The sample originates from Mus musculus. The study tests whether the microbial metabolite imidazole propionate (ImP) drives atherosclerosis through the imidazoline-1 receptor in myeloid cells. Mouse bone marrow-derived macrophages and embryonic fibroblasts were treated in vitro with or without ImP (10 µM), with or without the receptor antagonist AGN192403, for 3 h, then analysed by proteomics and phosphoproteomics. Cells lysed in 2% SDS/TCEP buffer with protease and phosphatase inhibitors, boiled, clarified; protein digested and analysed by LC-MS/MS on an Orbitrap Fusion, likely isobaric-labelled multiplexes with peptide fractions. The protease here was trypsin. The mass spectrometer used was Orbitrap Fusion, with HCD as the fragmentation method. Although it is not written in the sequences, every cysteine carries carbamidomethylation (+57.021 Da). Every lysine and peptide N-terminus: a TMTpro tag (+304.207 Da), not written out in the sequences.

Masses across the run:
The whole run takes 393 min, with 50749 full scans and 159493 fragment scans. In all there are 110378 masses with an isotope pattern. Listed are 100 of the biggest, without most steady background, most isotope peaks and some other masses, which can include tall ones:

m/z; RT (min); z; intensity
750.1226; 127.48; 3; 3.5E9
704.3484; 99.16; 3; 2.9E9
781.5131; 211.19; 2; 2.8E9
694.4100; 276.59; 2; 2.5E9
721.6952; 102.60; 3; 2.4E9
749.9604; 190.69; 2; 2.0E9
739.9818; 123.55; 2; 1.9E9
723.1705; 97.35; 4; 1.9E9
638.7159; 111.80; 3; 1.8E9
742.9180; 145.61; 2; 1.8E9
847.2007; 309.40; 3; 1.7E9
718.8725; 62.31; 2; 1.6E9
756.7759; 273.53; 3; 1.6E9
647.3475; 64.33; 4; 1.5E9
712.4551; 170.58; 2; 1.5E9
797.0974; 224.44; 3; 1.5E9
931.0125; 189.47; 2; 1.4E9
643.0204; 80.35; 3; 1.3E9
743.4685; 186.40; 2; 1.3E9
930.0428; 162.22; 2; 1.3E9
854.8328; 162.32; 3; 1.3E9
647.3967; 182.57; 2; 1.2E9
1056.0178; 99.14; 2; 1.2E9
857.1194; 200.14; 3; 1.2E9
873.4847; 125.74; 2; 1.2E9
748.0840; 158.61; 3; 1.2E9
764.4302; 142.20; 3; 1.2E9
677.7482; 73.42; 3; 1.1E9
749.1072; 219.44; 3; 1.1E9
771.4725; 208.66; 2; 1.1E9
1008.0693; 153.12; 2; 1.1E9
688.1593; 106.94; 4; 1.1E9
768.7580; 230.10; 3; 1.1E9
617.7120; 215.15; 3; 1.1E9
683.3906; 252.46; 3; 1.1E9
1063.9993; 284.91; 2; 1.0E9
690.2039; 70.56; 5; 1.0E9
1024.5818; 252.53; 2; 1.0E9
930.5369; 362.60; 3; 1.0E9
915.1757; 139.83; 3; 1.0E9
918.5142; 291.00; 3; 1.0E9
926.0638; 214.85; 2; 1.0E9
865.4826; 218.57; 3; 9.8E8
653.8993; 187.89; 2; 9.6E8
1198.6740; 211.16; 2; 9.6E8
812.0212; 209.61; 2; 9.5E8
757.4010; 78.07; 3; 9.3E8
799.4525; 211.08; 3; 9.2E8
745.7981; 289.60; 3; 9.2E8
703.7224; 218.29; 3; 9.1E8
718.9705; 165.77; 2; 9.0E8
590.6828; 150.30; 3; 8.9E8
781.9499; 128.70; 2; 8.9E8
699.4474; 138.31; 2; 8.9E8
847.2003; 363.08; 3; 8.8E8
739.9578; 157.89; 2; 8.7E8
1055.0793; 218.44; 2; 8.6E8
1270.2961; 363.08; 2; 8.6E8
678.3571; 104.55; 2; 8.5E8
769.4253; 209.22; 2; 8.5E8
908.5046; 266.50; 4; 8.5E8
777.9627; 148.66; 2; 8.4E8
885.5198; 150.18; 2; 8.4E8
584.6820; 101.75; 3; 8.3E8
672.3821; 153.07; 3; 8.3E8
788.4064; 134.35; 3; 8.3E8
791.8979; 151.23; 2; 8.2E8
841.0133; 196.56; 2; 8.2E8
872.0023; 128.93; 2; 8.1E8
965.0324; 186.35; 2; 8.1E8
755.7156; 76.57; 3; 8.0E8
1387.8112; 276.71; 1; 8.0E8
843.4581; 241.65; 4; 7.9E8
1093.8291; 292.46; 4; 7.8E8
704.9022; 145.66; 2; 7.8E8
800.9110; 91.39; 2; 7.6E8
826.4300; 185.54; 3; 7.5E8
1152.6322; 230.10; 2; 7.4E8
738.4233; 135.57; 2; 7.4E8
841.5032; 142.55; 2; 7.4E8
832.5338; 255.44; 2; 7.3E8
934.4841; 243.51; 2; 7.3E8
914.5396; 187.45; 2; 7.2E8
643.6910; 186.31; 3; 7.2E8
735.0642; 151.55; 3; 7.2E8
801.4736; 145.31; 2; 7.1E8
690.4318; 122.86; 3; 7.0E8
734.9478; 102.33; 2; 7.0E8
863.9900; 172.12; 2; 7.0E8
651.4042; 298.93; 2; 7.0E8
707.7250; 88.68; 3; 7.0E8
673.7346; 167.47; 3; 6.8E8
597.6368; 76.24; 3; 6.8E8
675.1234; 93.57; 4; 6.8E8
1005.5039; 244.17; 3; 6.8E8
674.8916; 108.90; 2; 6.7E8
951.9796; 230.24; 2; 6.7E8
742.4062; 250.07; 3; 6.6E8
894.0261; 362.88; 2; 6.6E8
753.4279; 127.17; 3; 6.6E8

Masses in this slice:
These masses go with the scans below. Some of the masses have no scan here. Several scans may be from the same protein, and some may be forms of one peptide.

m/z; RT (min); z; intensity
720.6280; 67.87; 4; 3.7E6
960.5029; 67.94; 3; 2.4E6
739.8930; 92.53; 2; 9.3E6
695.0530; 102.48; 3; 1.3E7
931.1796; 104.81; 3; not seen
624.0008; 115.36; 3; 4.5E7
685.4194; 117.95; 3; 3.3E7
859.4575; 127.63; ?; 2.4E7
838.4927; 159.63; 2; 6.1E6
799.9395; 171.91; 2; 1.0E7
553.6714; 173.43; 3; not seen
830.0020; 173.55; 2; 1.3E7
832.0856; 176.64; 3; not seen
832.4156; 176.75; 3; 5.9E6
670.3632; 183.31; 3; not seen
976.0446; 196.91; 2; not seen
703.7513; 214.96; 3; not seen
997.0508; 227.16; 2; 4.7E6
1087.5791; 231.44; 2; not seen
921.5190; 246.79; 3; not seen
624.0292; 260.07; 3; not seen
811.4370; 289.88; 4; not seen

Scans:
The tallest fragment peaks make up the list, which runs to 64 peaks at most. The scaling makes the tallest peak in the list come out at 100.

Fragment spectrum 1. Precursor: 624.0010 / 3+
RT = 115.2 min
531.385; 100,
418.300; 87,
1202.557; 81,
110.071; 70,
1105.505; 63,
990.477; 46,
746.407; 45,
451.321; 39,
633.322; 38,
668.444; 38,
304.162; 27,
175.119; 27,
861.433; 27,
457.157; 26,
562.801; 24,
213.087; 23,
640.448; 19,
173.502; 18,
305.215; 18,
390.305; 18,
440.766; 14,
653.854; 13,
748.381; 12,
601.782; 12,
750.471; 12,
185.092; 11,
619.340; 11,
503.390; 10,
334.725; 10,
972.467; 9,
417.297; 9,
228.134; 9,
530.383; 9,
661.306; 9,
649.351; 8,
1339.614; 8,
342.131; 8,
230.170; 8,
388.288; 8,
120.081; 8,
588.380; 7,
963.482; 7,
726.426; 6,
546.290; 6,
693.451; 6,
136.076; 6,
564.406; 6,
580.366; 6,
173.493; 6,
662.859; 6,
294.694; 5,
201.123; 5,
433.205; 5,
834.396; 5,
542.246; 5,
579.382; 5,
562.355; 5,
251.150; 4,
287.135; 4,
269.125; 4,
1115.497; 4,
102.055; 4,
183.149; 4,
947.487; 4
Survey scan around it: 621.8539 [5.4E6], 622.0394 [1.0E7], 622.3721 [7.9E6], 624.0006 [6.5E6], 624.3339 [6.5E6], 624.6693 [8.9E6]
Matched peaks: [(102.055, "imm. E"), (110.071, "imm. H"), (175.119, "y1"), (185.092, "internal PD-CO"), (201.123, "internal IS"), (213.087, "internal PD"), (251.150, "internal IH"), (287.135, "y2-NH3"), (304.162, "y2"), (305.215, "whole tag"), (334.725, "b3++"), (342.131, "internal PDE"), (390.305, "a1"), (418.300, "b1"), (433.205, "y3"), (440.766, "b5++"), (457.157, "internal PDED"), (503.390, "a2"), (531.385, "b2"), (546.290, "y4"), (562.801, "b7++"), (601.782, "y10++"), (619.340, "b8++"), (633.322, "y5"), (640.448, "a3"), (653.854, "b9-H2O++"), (661.306, "y11-H2O++"), (662.859, "b9++"), (668.444, "b3"), (746.407, "y6"), (861.433, "y7"), (972.467, "y8-H2O"), (990.477, "y8"), (1105.505, "y9"), (1202.557, "y10"), (1339.614, "y11")]
Peptide: LIHPDEDISLEER
Confidence: very strong
Competing matches: -
Protein: BUB3-interacting and GLEBS motif-containing protein ZNF207 (Znf207, Q9JMD0)

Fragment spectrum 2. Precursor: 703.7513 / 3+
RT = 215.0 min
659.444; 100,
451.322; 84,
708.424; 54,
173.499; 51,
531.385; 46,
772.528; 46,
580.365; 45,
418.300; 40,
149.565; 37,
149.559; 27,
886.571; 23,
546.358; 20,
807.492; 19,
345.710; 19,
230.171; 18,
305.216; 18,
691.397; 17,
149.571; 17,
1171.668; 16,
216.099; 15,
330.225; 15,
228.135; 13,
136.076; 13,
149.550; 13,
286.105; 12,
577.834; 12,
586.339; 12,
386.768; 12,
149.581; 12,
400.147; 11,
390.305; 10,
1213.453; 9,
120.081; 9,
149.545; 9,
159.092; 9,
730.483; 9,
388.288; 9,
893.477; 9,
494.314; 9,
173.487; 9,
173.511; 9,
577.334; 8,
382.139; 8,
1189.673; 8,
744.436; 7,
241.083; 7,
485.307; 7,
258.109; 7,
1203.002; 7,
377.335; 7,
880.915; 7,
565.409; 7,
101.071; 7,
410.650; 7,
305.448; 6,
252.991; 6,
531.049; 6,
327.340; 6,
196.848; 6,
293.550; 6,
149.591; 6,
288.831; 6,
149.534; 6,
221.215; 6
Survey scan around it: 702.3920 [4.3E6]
Matched peaks: [(101.071, "imm. Q"), (216.099, "internal NT"), (228.135, "internal IN"), (258.109, "internal QE"), (305.216, "whole tag"), (345.710, "y3-H2O++"), (390.305, "a1"), (418.300, "b1"), (451.322, "y1"), (531.385, "b2"), (580.365, "y2"), (659.444, "b3"), (691.397, "y3-NH3"), (708.424, "y3"), (772.528, "b4"), (807.492, "y4"), (886.571, "b5"), (1171.668, "b8-H2O"), (1189.673, "b8")]
Peptide: IIQINTDSLVQEK
Confidence: very strong
Competing matches: -
Protein: Dedicator of cytokinesis protein 11 (Dock11, A2AF47)

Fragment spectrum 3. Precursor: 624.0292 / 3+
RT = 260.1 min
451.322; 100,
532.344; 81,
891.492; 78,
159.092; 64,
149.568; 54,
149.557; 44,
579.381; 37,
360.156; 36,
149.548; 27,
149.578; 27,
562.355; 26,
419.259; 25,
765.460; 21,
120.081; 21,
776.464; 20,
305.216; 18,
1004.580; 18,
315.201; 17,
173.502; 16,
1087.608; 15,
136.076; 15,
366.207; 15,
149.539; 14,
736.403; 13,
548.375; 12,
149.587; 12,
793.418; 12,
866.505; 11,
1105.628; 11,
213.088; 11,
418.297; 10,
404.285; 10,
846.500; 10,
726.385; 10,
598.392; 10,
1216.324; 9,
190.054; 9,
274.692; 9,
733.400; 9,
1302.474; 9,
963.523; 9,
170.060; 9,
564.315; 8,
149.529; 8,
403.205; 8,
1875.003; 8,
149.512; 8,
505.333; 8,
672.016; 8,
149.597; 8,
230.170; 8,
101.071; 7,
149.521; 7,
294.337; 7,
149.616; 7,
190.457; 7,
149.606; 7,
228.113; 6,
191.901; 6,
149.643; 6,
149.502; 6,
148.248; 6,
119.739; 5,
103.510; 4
Matched peaks: [(101.071, "imm. Q"), (120.081, "imm. F"), (159.092, "imm. W"), (305.216, "whole tag"), (360.156, "internal PFD"), (419.259, "b1"), (451.322, "y1"), (532.344, "b2"), (562.355, "y2-NH3"), (579.381, "y2"), (765.460, "y3"), (776.464, "b4"), (866.505, "y4"), (891.492, "b5"), (1004.580, "b6"), (1087.608, "b7-H2O"), (1105.628, "b7")]
Peptide: NLPFDLTWQK
Confidence: very strong
Competing matches: -
Protein: Myelin expression factor 2 (Myef2, Q8C854)

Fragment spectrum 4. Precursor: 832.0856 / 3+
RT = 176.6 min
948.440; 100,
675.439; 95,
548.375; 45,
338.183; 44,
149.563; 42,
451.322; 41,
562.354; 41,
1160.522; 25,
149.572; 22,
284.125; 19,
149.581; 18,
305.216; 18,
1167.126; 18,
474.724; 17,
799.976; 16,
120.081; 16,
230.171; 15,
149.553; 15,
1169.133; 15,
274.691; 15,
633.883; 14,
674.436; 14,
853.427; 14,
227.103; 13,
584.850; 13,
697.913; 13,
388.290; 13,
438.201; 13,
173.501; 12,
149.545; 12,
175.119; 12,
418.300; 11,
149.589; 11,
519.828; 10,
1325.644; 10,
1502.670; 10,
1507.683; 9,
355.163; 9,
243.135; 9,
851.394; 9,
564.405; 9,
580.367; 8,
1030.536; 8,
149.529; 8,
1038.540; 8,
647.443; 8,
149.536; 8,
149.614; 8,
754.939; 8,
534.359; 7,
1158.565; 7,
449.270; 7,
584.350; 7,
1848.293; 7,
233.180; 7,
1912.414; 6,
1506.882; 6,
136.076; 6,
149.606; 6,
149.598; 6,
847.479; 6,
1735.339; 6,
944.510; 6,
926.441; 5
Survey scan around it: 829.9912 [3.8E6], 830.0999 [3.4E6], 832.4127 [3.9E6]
Matched peaks: [(120.081, "imm. F"), (175.119, "y1"), (284.125, "internal PEG"), (305.216, "whole tag"), (355.163, "internal PEGA"), (449.270, "b2"), (474.724, "y9++"), (534.359, "a3"), (562.354, "b3"), (647.443, "a4"), (675.439, "b4"), (851.394, "y8"), (948.440, "y9"), (1160.522, "y11")]
Peptide: GSLIPEGATGFPDPGSTSENTR
Confidence: strong
Competing matches: -
Protein: Dedicator of cytokinesis protein 11 (Dock11, A2AF47)

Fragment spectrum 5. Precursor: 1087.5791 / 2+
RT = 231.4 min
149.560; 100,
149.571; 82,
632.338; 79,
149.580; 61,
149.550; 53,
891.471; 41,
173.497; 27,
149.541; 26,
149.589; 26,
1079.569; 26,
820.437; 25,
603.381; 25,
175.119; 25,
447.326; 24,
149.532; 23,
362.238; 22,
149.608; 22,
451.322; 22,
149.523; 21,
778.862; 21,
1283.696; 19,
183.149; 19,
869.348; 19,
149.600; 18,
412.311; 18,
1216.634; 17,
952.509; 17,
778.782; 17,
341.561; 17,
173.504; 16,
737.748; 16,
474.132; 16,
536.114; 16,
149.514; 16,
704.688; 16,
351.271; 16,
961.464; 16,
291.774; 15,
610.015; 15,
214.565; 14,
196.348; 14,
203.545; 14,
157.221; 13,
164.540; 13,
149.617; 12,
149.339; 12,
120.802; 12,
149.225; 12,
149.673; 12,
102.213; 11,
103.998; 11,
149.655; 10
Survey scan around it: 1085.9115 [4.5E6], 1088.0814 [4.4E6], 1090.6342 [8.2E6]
Matched peaks: [(175.119, "y1"), (362.238, "b1"), (447.326, "a2"), (603.381, "b3"), (632.338, "y6"), (820.437, "b5"), (891.471, "b6"), (1283.696, "y12")]
Peptide: GLQCGAPLNLVDLAGSER
Confidence: strong
Competing matches: -
Protein: Kinesin-like protein KIFC1 (Kifc1, Q9QWT9)

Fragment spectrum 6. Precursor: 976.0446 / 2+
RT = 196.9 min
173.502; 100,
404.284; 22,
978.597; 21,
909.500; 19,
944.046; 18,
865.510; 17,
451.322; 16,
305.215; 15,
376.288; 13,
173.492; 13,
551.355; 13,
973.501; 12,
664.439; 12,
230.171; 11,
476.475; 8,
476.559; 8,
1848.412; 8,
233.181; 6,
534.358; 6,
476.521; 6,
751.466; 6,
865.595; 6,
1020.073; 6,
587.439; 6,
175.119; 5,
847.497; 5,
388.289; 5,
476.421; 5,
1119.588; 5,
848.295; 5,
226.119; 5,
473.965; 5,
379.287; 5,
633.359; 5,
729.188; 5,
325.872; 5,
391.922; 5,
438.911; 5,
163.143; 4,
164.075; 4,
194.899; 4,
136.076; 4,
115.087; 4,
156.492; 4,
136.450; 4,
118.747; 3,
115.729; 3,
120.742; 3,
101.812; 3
Matched peaks: [(136.076, "imm. Y"), (305.215, "whole tag"), (376.288, "a1"), (404.284, "b1"), (451.322, "y1"), (534.358, "y2-CH4SO"), (551.355, "b2"), (664.439, "b3"), (751.466, "b4"), (847.497, "b5-H2O"), (865.510, "b5"), (909.500, "y5-CH4SO"), (944.046, "precursor-CH4SO++"), (973.501, "y5"), (978.597, "b6")]
Peptide: VFISNIPYDM(+15.99)K
Confidence: very strong
Competing matches: -
Protein: Myelin expression factor 2 (Myef2, Q8C854)

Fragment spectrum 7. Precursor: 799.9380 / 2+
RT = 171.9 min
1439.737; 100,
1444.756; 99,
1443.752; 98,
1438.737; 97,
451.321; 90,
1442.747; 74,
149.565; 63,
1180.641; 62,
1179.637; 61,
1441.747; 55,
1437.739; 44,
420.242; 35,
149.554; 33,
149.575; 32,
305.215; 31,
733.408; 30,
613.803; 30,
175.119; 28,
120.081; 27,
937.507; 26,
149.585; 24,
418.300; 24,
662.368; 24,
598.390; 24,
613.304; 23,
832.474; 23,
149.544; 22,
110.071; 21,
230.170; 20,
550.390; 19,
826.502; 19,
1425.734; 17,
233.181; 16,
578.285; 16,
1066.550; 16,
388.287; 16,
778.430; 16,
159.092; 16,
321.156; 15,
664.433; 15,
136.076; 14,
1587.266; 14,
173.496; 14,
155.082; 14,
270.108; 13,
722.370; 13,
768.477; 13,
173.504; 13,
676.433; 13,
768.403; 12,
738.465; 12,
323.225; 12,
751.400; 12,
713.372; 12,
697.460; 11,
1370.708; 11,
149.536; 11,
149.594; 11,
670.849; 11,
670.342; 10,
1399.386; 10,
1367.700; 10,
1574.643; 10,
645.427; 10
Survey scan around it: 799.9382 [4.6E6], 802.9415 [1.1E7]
Matched peaks: [(136.076, "imm. Y"), (175.119, "y1"), (305.215, "whole tag"), (321.156, "y2-NH3"), (420.242, "b1"), (662.368, "b3"), (733.408, "b4"), (832.474, "b5"), (937.507, "y8"), (1066.550, "y9"), (1179.637, "y10"), (1180.641, "y10 isotope")]
Peptide: DLEAVTSQLYR
Confidence: very strong
Competing matches: -
Protein: Coiled-coil domain-containing protein 167 (Ccdc167, Q9D162)

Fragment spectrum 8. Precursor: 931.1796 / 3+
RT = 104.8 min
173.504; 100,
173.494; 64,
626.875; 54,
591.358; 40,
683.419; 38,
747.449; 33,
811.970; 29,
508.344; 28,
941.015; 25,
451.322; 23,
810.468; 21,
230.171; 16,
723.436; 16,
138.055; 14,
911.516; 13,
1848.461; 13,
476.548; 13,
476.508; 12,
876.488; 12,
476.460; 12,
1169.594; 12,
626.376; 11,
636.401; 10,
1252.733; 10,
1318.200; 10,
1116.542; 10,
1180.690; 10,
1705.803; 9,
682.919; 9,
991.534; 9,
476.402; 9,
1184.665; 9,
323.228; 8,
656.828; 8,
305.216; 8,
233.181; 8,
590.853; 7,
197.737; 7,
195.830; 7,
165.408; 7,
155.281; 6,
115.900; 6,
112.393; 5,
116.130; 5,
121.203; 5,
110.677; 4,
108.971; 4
Matched peaks: [(305.216, "whole tag"), (451.322, "y1"), (508.344, "y2"), (591.358, "b5++"), (626.875, "b6++"), (636.401, "y3"), (683.419, "b7++"), (723.436, "y4"), (747.449, "b8++"), (810.468, "y5"), (811.970, "b9++"), (876.488, "b10++"), (911.516, "y6"), (941.015, "b11++"), (991.534, "b12++"), (1169.594, "y8")]
Peptide: KDTVEAIQEEETSSQGK
Confidence: very strong
Competing matches: -
Protein: Dedicator of cytokinesis protein 11 (Dock11, A2AF47)

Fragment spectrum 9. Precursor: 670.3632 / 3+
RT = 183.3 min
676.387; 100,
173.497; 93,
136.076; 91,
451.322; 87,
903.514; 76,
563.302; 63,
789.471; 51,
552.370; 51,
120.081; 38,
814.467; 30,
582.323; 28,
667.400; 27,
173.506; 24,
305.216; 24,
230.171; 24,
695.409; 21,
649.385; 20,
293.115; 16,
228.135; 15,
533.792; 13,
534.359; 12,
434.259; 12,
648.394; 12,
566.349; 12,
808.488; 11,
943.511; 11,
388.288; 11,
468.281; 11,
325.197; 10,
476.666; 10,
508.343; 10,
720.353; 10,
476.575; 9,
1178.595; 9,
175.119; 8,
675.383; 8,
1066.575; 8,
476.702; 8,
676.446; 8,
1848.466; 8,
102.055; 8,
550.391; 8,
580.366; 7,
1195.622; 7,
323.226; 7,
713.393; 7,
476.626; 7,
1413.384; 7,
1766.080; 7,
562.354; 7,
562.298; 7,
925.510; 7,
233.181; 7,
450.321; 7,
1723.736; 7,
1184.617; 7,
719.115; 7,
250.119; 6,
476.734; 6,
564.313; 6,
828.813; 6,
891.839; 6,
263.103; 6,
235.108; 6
Matched peaks: [(102.055, "imm. E"), (120.081, "imm. F"), (136.076, "imm. Y"), (228.135, "internal IN"), (235.108, "internal FD-CO"), (263.103, "internal FD"), (293.115, "internal YE"), (305.216, "whole tag"), (325.197, "y3-H2O++"), (434.259, "b1"), (451.322, "y1"), (534.359, "y2-H2O"), (552.370, "y2"), (563.302, "b2"), (648.394, "a3"), (649.385, "y3-H2O"), (667.400, "y3"), (676.387, "b3"), (789.471, "b4"), (814.467, "y4"), (903.514, "b5"), (943.511, "y5"), (1066.575, "b6"), (1178.595, "b7-NH3"), (1195.622, "b7")]
Peptide: EEIINYEFDTK
Confidence: very strong
Competing matches: -
Protein: Signal peptide peptidase (Hm13, Q9D8V0)

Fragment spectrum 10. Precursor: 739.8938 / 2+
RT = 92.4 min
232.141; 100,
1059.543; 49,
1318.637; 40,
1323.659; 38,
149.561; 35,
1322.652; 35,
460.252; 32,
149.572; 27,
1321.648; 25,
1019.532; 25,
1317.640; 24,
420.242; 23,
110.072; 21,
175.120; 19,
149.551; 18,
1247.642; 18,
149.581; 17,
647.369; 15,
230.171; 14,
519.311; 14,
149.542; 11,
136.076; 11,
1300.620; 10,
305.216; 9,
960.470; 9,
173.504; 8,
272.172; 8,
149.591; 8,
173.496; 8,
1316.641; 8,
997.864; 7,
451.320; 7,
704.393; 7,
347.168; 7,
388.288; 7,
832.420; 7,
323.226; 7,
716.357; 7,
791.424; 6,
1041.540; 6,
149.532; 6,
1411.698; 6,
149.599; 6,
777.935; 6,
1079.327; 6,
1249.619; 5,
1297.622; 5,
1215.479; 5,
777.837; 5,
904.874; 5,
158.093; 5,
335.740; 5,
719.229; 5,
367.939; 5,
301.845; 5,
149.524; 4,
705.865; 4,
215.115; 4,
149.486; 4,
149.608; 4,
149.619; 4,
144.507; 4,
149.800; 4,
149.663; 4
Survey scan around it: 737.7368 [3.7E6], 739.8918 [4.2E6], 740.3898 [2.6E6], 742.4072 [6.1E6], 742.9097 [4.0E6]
Matched peaks: [(158.093, "y1-NH3"), (175.120, "y1"), (215.115, "y2-NH3"), (232.141, "y2"), (305.216, "whole tag"), (347.168, "y3"), (420.242, "b1"), (460.252, "y4"), (519.311, "b2"), (647.369, "b3"), (704.393, "b4"), (791.424, "b5"), (832.420, "y8"), (960.470, "y9"), (1019.532, "b7"), (1041.540, "y10-H2O"), (1059.543, "y10"), (1247.642, "b9")]
Peptide: DVQGSLDLDGR
Confidence: very strong
Competing matches: -
Protein: Dedicator of cytokinesis protein 11 (Dock11, A2AF47)

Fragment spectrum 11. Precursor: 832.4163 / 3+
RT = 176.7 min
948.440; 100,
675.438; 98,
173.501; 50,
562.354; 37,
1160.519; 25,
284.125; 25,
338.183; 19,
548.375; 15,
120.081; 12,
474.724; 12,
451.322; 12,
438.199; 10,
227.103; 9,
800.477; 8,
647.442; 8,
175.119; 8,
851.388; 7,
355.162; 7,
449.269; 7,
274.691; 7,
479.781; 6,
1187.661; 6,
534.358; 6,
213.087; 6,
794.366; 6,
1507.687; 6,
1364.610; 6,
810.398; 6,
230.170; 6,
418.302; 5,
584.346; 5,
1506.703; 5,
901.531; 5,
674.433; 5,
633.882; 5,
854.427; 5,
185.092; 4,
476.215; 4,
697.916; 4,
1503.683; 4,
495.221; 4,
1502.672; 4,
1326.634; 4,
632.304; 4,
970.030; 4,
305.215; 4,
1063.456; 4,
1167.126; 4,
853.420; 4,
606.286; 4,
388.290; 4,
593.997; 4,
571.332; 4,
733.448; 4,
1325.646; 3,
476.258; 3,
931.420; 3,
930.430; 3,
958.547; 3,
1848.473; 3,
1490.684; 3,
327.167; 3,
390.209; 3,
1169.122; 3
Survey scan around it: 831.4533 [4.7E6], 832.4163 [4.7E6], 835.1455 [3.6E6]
Matched peaks: [(120.081, "imm. F"), (175.119, "y1"), (185.092, "internal PD-CO"), (213.087, "internal PD"), (227.103, "internal PE"), (284.125, "internal PEG"), (305.215, "whole tag"), (355.162, "internal PEGA"), (390.209, "y3"), (449.269, "b2"), (474.724, "y9++"), (534.358, "a3"), (562.354, "b3"), (606.286, "y5"), (647.442, "a4"), (675.438, "b4"), (794.366, "y7"), (851.388, "y8"), (901.531, "b6"), (930.430, "y9-H2O"), (931.420, "y9-NH3"), (948.440, "y9"), (958.547, "b7"), (1160.519, "y11"), (1187.661, "b10"), (1364.610, "y13")]
Peptide: GSLIPEGATGFPDPGSTSENTR isolated at M+1
Confidence: very strong
Competing matches: -
Protein: Dedicator of cytokinesis protein 11 (Dock11, A2AF47)

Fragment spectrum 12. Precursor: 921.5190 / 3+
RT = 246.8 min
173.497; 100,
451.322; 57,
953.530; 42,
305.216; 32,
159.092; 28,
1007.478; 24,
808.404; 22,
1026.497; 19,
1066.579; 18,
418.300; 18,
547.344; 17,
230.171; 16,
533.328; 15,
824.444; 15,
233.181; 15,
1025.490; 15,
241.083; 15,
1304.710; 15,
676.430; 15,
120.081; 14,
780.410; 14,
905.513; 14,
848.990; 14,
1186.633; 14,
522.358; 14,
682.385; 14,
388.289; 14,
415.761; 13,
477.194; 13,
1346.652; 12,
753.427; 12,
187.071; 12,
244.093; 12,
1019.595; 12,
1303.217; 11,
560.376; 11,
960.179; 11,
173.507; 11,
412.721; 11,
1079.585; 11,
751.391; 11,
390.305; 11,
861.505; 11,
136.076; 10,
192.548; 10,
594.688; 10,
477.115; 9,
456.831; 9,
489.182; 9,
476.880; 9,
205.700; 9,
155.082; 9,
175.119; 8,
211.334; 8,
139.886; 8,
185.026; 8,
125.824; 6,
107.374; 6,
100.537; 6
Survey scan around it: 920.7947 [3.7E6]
Matched peaks: [(120.081, "imm. F"), (305.216, "whole tag"), (390.305, "a1"), (418.300, "b1"), (451.322, "y1"), (533.328, "b2"), (824.444, "b5"), (848.990, "y9++"), (905.513, "b11++"), (953.530, "y5"), (1066.579, "b7")]
Peptide: LDFSGIEPDVKPFEEK
Confidence: strong
Competing matches: -
Protein: Dedicator of cytokinesis protein 11 (Dock11, A2AF47)

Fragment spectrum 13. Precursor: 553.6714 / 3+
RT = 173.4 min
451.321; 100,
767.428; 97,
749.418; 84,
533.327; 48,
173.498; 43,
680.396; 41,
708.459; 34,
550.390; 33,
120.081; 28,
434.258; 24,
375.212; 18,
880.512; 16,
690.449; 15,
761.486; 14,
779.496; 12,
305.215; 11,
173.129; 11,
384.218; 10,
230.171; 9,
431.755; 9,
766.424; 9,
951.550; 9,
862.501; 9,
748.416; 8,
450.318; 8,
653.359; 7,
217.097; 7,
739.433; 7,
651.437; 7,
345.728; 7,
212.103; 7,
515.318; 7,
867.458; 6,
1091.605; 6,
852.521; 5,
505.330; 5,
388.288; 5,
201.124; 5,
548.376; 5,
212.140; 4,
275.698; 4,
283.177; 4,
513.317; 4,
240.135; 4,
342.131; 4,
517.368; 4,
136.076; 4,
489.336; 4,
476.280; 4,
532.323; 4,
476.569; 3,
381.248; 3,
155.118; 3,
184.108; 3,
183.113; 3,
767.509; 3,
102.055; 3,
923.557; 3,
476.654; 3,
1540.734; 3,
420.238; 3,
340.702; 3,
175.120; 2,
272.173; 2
Matched peaks: [(102.055, "imm. E"), (120.081, "imm. F"), (173.129, "internal SI-CO"), (183.113, "internal SI-H2O"), (201.124, "internal SI"), (275.698, "y2++"), (305.215, "whole tag"), (345.728, "y4-H2O++"), (381.248, "y5-H2O++"), (434.258, "b1"), (451.321, "y1"), (505.330, "a2"), (515.318, "b2-H2O"), (533.327, "b2"), (550.390, "y2"), (651.437, "y3"), (680.396, "b3"), (690.449, "y4-H2O"), (708.459, "y4"), (739.433, "a4"), (749.418, "b4-H2O"), (761.486, "y5-H2O"), (767.428, "b4"), (779.496, "y5"), (852.521, "a5"), (862.501, "b5-H2O"), (880.512, "b5"), (923.557, "a6"), (951.550, "b6"), (1091.605, "b8-H2O")]
Peptide: EVFSIAGTVK
Confidence: very strong
Competing matches: -
Protein: Myelin expression factor 2 (Myef2, Q8C854)

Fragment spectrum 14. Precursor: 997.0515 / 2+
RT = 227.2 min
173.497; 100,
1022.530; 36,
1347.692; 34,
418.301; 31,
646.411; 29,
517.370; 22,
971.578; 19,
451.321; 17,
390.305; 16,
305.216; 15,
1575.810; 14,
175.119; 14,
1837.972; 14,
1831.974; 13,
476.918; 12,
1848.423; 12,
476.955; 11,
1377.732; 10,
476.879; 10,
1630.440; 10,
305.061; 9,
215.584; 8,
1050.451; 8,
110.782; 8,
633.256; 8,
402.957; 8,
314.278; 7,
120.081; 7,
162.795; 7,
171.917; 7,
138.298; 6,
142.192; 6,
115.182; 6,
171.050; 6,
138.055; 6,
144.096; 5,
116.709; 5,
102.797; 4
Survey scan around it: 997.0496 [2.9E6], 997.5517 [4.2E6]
Matched peaks: [(175.119, "y1"), (305.216, "whole tag"), (390.305, "a1"), (418.301, "b1"), (517.370, "b2"), (646.411, "b3"), (971.578, "b6"), (1022.530, "y8"), (1347.692, "y11"), (1377.732, "b9"), (1575.810, "y13")]
Peptide: LVEPLDYENVITQR
Confidence: strong
Competing matches: -
Protein: Dedicator of cytokinesis protein 11 (Dock11, A2AF47)

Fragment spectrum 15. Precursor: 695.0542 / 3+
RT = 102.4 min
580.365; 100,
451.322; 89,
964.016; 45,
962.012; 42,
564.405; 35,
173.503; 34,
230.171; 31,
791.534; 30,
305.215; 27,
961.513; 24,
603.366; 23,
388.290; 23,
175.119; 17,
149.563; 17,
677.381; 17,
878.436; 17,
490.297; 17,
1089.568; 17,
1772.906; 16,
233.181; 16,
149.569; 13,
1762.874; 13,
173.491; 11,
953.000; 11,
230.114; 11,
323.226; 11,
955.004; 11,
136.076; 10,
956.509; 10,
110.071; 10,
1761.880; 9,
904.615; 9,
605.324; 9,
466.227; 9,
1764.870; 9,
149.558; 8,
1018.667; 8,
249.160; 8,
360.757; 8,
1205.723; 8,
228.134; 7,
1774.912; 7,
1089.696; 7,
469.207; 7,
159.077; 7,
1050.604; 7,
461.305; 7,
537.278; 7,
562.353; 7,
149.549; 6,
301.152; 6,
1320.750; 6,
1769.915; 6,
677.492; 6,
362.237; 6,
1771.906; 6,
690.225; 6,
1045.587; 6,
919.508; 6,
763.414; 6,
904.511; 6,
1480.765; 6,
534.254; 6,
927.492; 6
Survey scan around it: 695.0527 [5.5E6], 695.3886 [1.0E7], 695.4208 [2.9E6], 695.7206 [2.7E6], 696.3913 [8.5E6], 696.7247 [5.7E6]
Matched peaks: [(175.119, "y1"), (305.215, "whole tag"), (360.757, "y3++"), (362.237, "b1"), (490.297, "b2"), (603.366, "y7++"), (763.414, "b4"), (878.436, "b5"), (1205.723, "y7"), (1320.750, "y8"), (1480.765, "y9")]
Peptide: GQLCDLNEELKR
Confidence: strong
Competing matches: -
Protein: Kinesin-like protein KIFC1 (Kifc1, Q9QWT9)

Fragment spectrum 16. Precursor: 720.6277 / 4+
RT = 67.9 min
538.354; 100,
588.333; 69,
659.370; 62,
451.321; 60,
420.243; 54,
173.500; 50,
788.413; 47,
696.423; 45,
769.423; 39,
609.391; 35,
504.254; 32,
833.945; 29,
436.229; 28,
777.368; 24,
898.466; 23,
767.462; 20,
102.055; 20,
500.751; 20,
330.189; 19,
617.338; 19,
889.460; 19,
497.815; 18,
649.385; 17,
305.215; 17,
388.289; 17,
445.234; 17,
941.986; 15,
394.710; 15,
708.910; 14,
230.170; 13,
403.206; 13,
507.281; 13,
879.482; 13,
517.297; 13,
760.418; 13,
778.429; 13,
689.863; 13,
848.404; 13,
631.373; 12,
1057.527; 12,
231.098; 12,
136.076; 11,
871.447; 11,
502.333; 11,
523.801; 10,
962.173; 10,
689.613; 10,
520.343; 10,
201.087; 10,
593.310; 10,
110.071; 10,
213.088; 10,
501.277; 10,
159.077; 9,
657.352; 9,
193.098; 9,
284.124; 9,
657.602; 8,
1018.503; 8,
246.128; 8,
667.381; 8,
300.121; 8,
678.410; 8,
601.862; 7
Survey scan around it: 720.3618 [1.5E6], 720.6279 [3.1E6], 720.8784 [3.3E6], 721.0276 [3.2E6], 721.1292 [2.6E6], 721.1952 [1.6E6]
Matched peaks: [(102.055, "imm. E"), (159.077, "internal AS"), (201.087, "internal AE"), (213.088, "internal ET-H2O"), (231.098, "internal ET"), (305.215, "whole tag"), (420.243, "b1"), (451.321, "y1"), (517.297, "b2"), (520.343, "y2-H2O"), (538.354, "y2"), (588.333, "b3"), (609.391, "y3"), (631.373, "a4"), (649.385, "internal ESK"), (659.370, "b4"), (678.410, "y4-H2O"), (696.423, "y4"), (760.418, "b9-H2O++"), (767.462, "y5"), (769.423, "b9++"), (778.429, "internal ESKE"), (788.413, "b5"), (833.945, "b10++"), (871.447, "b6-H2O"), (879.482, "y6-NH3"), (889.460, "b6"), (898.466, "b11++"), (941.986, "b12++"), (1018.503, "b7")]
Peptide: DPAAETESKEESTEASASK
Confidence: very strong
Competing matches: -
Protein: Signal peptide peptidase (Hm13, Q9D8V0)

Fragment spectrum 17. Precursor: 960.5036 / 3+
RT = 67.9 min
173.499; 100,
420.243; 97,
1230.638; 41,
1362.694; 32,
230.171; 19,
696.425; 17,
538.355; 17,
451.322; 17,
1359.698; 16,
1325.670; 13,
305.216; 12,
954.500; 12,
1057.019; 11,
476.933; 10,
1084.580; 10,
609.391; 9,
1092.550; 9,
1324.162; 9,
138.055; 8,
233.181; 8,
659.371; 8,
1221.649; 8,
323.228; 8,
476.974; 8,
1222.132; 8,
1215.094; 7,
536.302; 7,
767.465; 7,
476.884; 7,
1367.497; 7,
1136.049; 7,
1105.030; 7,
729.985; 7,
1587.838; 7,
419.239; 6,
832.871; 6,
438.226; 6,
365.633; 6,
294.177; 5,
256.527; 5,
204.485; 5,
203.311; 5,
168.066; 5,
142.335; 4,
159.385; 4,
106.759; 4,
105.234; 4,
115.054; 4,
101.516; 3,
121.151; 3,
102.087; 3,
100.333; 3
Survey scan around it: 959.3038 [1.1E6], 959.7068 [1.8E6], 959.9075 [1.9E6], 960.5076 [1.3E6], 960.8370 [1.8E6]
The same neutral mass as scan 16, in a different charge state and at about the same time. Shared peaks include scan 16's b1, b4, y1, y2, y3, y4 and y5.
Matched peaks: [(305.216, "whole tag"), (420.243, "b1"), (451.322, "y1"), (538.355, "y2"), (609.391, "y3"), (659.371, "b4"), (696.425, "y4"), (767.465, "y5"), (954.500, "precursor-H2O+++"), (1084.580, "y8"), (1092.550, "b15++"), (1215.094, "b18++"), (1222.132, "y18-NH3++"), (1230.638, "y18++")]
Peptide: DPAAETESKEESTEASASK
Confidence: strong
Competing matches: -
Protein: Signal peptide peptidase (Hm13, Q9D8V0)

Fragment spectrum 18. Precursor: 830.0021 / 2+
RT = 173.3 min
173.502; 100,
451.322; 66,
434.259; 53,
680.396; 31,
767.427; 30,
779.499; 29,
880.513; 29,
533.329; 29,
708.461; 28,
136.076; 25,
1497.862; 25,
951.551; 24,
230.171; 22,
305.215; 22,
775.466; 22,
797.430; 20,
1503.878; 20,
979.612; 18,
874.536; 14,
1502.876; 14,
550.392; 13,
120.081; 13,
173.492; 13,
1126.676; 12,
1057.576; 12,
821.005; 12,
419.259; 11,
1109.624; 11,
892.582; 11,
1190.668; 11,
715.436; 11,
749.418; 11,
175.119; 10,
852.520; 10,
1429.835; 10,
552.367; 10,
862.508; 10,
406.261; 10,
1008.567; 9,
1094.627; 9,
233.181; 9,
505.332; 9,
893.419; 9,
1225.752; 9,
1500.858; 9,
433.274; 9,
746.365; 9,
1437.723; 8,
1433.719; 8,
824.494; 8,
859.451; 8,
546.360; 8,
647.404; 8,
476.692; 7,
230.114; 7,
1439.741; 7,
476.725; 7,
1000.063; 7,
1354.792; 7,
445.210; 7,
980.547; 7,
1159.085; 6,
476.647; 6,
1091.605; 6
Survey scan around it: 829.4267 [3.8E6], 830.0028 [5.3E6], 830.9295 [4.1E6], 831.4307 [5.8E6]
The same neutral mass as scan 13, in a different charge state and at about the same time. Shared peaks include that scan's b3, b4, b5, b6, y1, y2, y4 and y5.
Matched peaks: [(120.081, "imm. F"), (230.114, "internal AGT"), (305.215, "whole tag"), (406.261, "a1"), (434.259, "b1"), (451.322, "y1"), (505.332, "a2"), (533.329, "b2"), (550.392, "y2"), (680.396, "b3"), (708.461, "y4"), (749.418, "b4-H2O"), (767.427, "b4"), (779.499, "y5"), (821.005, "precursor-H2O++"), (852.520, "a5"), (862.508, "b5-H2O"), (880.513, "b5"), (892.582, "y6"), (951.551, "b6"), (979.612, "y7"), (1008.567, "b7"), (1091.605, "b8-H2O"), (1109.624, "b8"), (1126.676, "y8"), (1225.752, "y9")]
Peptide: EVFSIAGTVK
Confidence: very strong
Competing matches: -
Protein: Myelin expression factor 2 (Myef2, Q8C854)

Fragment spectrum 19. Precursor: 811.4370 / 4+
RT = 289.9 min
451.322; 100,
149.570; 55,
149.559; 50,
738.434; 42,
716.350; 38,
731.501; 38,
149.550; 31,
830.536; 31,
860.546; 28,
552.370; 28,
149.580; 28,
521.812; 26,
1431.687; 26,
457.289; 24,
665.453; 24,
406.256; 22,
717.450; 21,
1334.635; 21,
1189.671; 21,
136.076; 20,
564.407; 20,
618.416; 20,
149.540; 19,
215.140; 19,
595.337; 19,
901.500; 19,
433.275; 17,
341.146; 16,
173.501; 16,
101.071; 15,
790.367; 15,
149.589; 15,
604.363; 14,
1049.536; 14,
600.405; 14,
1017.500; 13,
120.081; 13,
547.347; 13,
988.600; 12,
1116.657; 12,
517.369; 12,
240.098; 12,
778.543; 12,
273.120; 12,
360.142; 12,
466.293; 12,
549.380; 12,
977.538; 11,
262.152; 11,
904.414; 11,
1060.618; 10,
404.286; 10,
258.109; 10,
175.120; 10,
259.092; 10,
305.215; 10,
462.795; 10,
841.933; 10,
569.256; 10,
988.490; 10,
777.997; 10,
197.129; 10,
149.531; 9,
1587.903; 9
Matched peaks: [(101.071, "imm. Q"), (136.076, "imm. Y"), (175.120, "y1"), (262.152, "y2"), (305.215, "whole tag"), (404.286, "b1"), (517.369, "b2"), (600.405, "b3-H2O"), (618.416, "b3"), (716.350, "y13++"), (731.501, "b4"), (790.367, "y7"), (860.546, "b5"), (904.414, "y8"), (988.600, "b6"), (1017.500, "y9"), (1116.657, "b7"), (1334.635, "y12"), (1431.687, "y13")]
Peptide: VITLEQQLPVSAN(+0.98)LPPGYLNVNDAESR
Confidence: moderate
Competing matches: VITLEQQLPVSANLPPGYLNVNDAESR isolated at M+1 - very weak
Deamidation and a 13C precursor both add about 1 Da.
Protein: Dedicator of cytokinesis protein 11 (Dock11, A2AF47)

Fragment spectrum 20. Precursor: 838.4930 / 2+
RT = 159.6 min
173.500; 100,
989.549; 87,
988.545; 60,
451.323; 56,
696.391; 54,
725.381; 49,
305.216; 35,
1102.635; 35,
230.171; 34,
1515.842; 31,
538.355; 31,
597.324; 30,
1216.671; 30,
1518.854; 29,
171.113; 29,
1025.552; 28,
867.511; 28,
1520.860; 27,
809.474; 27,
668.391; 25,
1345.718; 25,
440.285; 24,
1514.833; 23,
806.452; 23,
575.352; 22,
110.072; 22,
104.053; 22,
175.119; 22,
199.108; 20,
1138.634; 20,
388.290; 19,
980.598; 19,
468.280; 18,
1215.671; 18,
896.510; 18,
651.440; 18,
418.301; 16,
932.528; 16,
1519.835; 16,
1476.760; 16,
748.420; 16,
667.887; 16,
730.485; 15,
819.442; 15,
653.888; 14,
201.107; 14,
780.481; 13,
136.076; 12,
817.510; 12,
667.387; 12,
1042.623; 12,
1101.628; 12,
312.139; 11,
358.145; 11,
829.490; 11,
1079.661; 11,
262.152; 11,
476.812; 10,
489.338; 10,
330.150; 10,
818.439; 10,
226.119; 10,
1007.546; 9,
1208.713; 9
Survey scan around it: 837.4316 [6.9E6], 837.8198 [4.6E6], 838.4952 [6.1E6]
Matched peaks: [(136.076, "imm. Y"), (305.216, "whole tag"), (440.285, "a1"), (451.323, "y1"), (468.280, "b1"), (538.355, "y2"), (597.324, "b2"), (651.440, "y3"), (668.391, "a3"), (696.391, "b3"), (780.481, "y4"), (809.474, "b4"), (829.490, "precursor-H2O++"), (867.511, "y5"), (896.510, "b5"), (980.598, "y6"), (1007.546, "b6-H2O"), (1025.552, "b6"), (1079.661, "y7"), (1138.634, "b7"), (1208.713, "y8")]
Peptide: YEVISEISK
Confidence: very strong
Competing matches: -
Protein: Dedicator of cytokinesis protein 11 (Dock11, A2AF47)

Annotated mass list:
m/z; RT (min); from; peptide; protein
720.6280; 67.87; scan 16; DPAAETESKEESTEASASK; Hm13
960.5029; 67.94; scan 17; DPAAETESKEESTEASASK; Hm13
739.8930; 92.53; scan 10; DVQGSLDLDGR; Dock11
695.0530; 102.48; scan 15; GQLCDLNEELKR; Kifc1
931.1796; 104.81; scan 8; KDTVEAIQEEETSSQGK; Dock11
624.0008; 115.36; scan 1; LIHPDEDISLEER; Znf207
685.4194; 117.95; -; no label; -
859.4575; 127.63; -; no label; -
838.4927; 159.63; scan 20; YEVISEISK; Dock11
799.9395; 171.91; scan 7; DLEAVTSQLYR; Ccdc167
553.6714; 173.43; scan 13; EVFSIAGTVK; Myef2
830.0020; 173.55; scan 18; EVFSIAGTVK; Myef2
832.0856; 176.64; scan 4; GSLIPEGATGFPDPGSTSENTR; Dock11
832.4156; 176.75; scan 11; GSLIPEGATGFPDPGSTSENTR isolated at M+1; Dock11
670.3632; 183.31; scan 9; EEIINYEFDTK; Hm13
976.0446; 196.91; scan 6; VFISNIPYDM(+15.99)K; Myef2
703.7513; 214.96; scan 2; IIQINTDSLVQEK; Dock11
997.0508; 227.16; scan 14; LVEPLDYENVITQR; Dock11
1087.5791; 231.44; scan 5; GLQCGAPLNLVDLAGSER; Kifc1
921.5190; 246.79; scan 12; LDFSGIEPDVKPFEEK; Dock11
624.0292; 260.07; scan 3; NLPFDLTWQK; Myef2
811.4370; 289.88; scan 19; VITLEQQLPVSAN(+0.98)LPPGYLNVNDAESR (uncertain); Dock11

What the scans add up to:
- Scans 2, 4, 8, 10, 11, 12, 14, 19 and 20: 8 peptides of Dedicator of cytokinesis protein 11 (Dock11, A2AF47). These scans cover residues 39-52, 270-299, 347-362, 537-547, 768-794, 1239-1260 and 1712-1720 of its 2073 residues.
- Scans 3, 6, 13 and 18: 3 peptides of Myelin expression factor 2 (Myef2, Q8C854). These scans cover residues 93-103, 242-251 and 520-529 of its 591 residues.
- Scans 5 and 15: 2 peptides of Kinesin-like protein KIFC1 (Kifc1, Q9QWT9). These scans cover residues 142-153 and 555-572 of its 674 residues.
- Scans 9, 16 and 17: 2 peptides of Signal peptide peptidase (Hm13, Q9D8V0). These scans cover residues 151-161 and 353-371 of its 378 residues.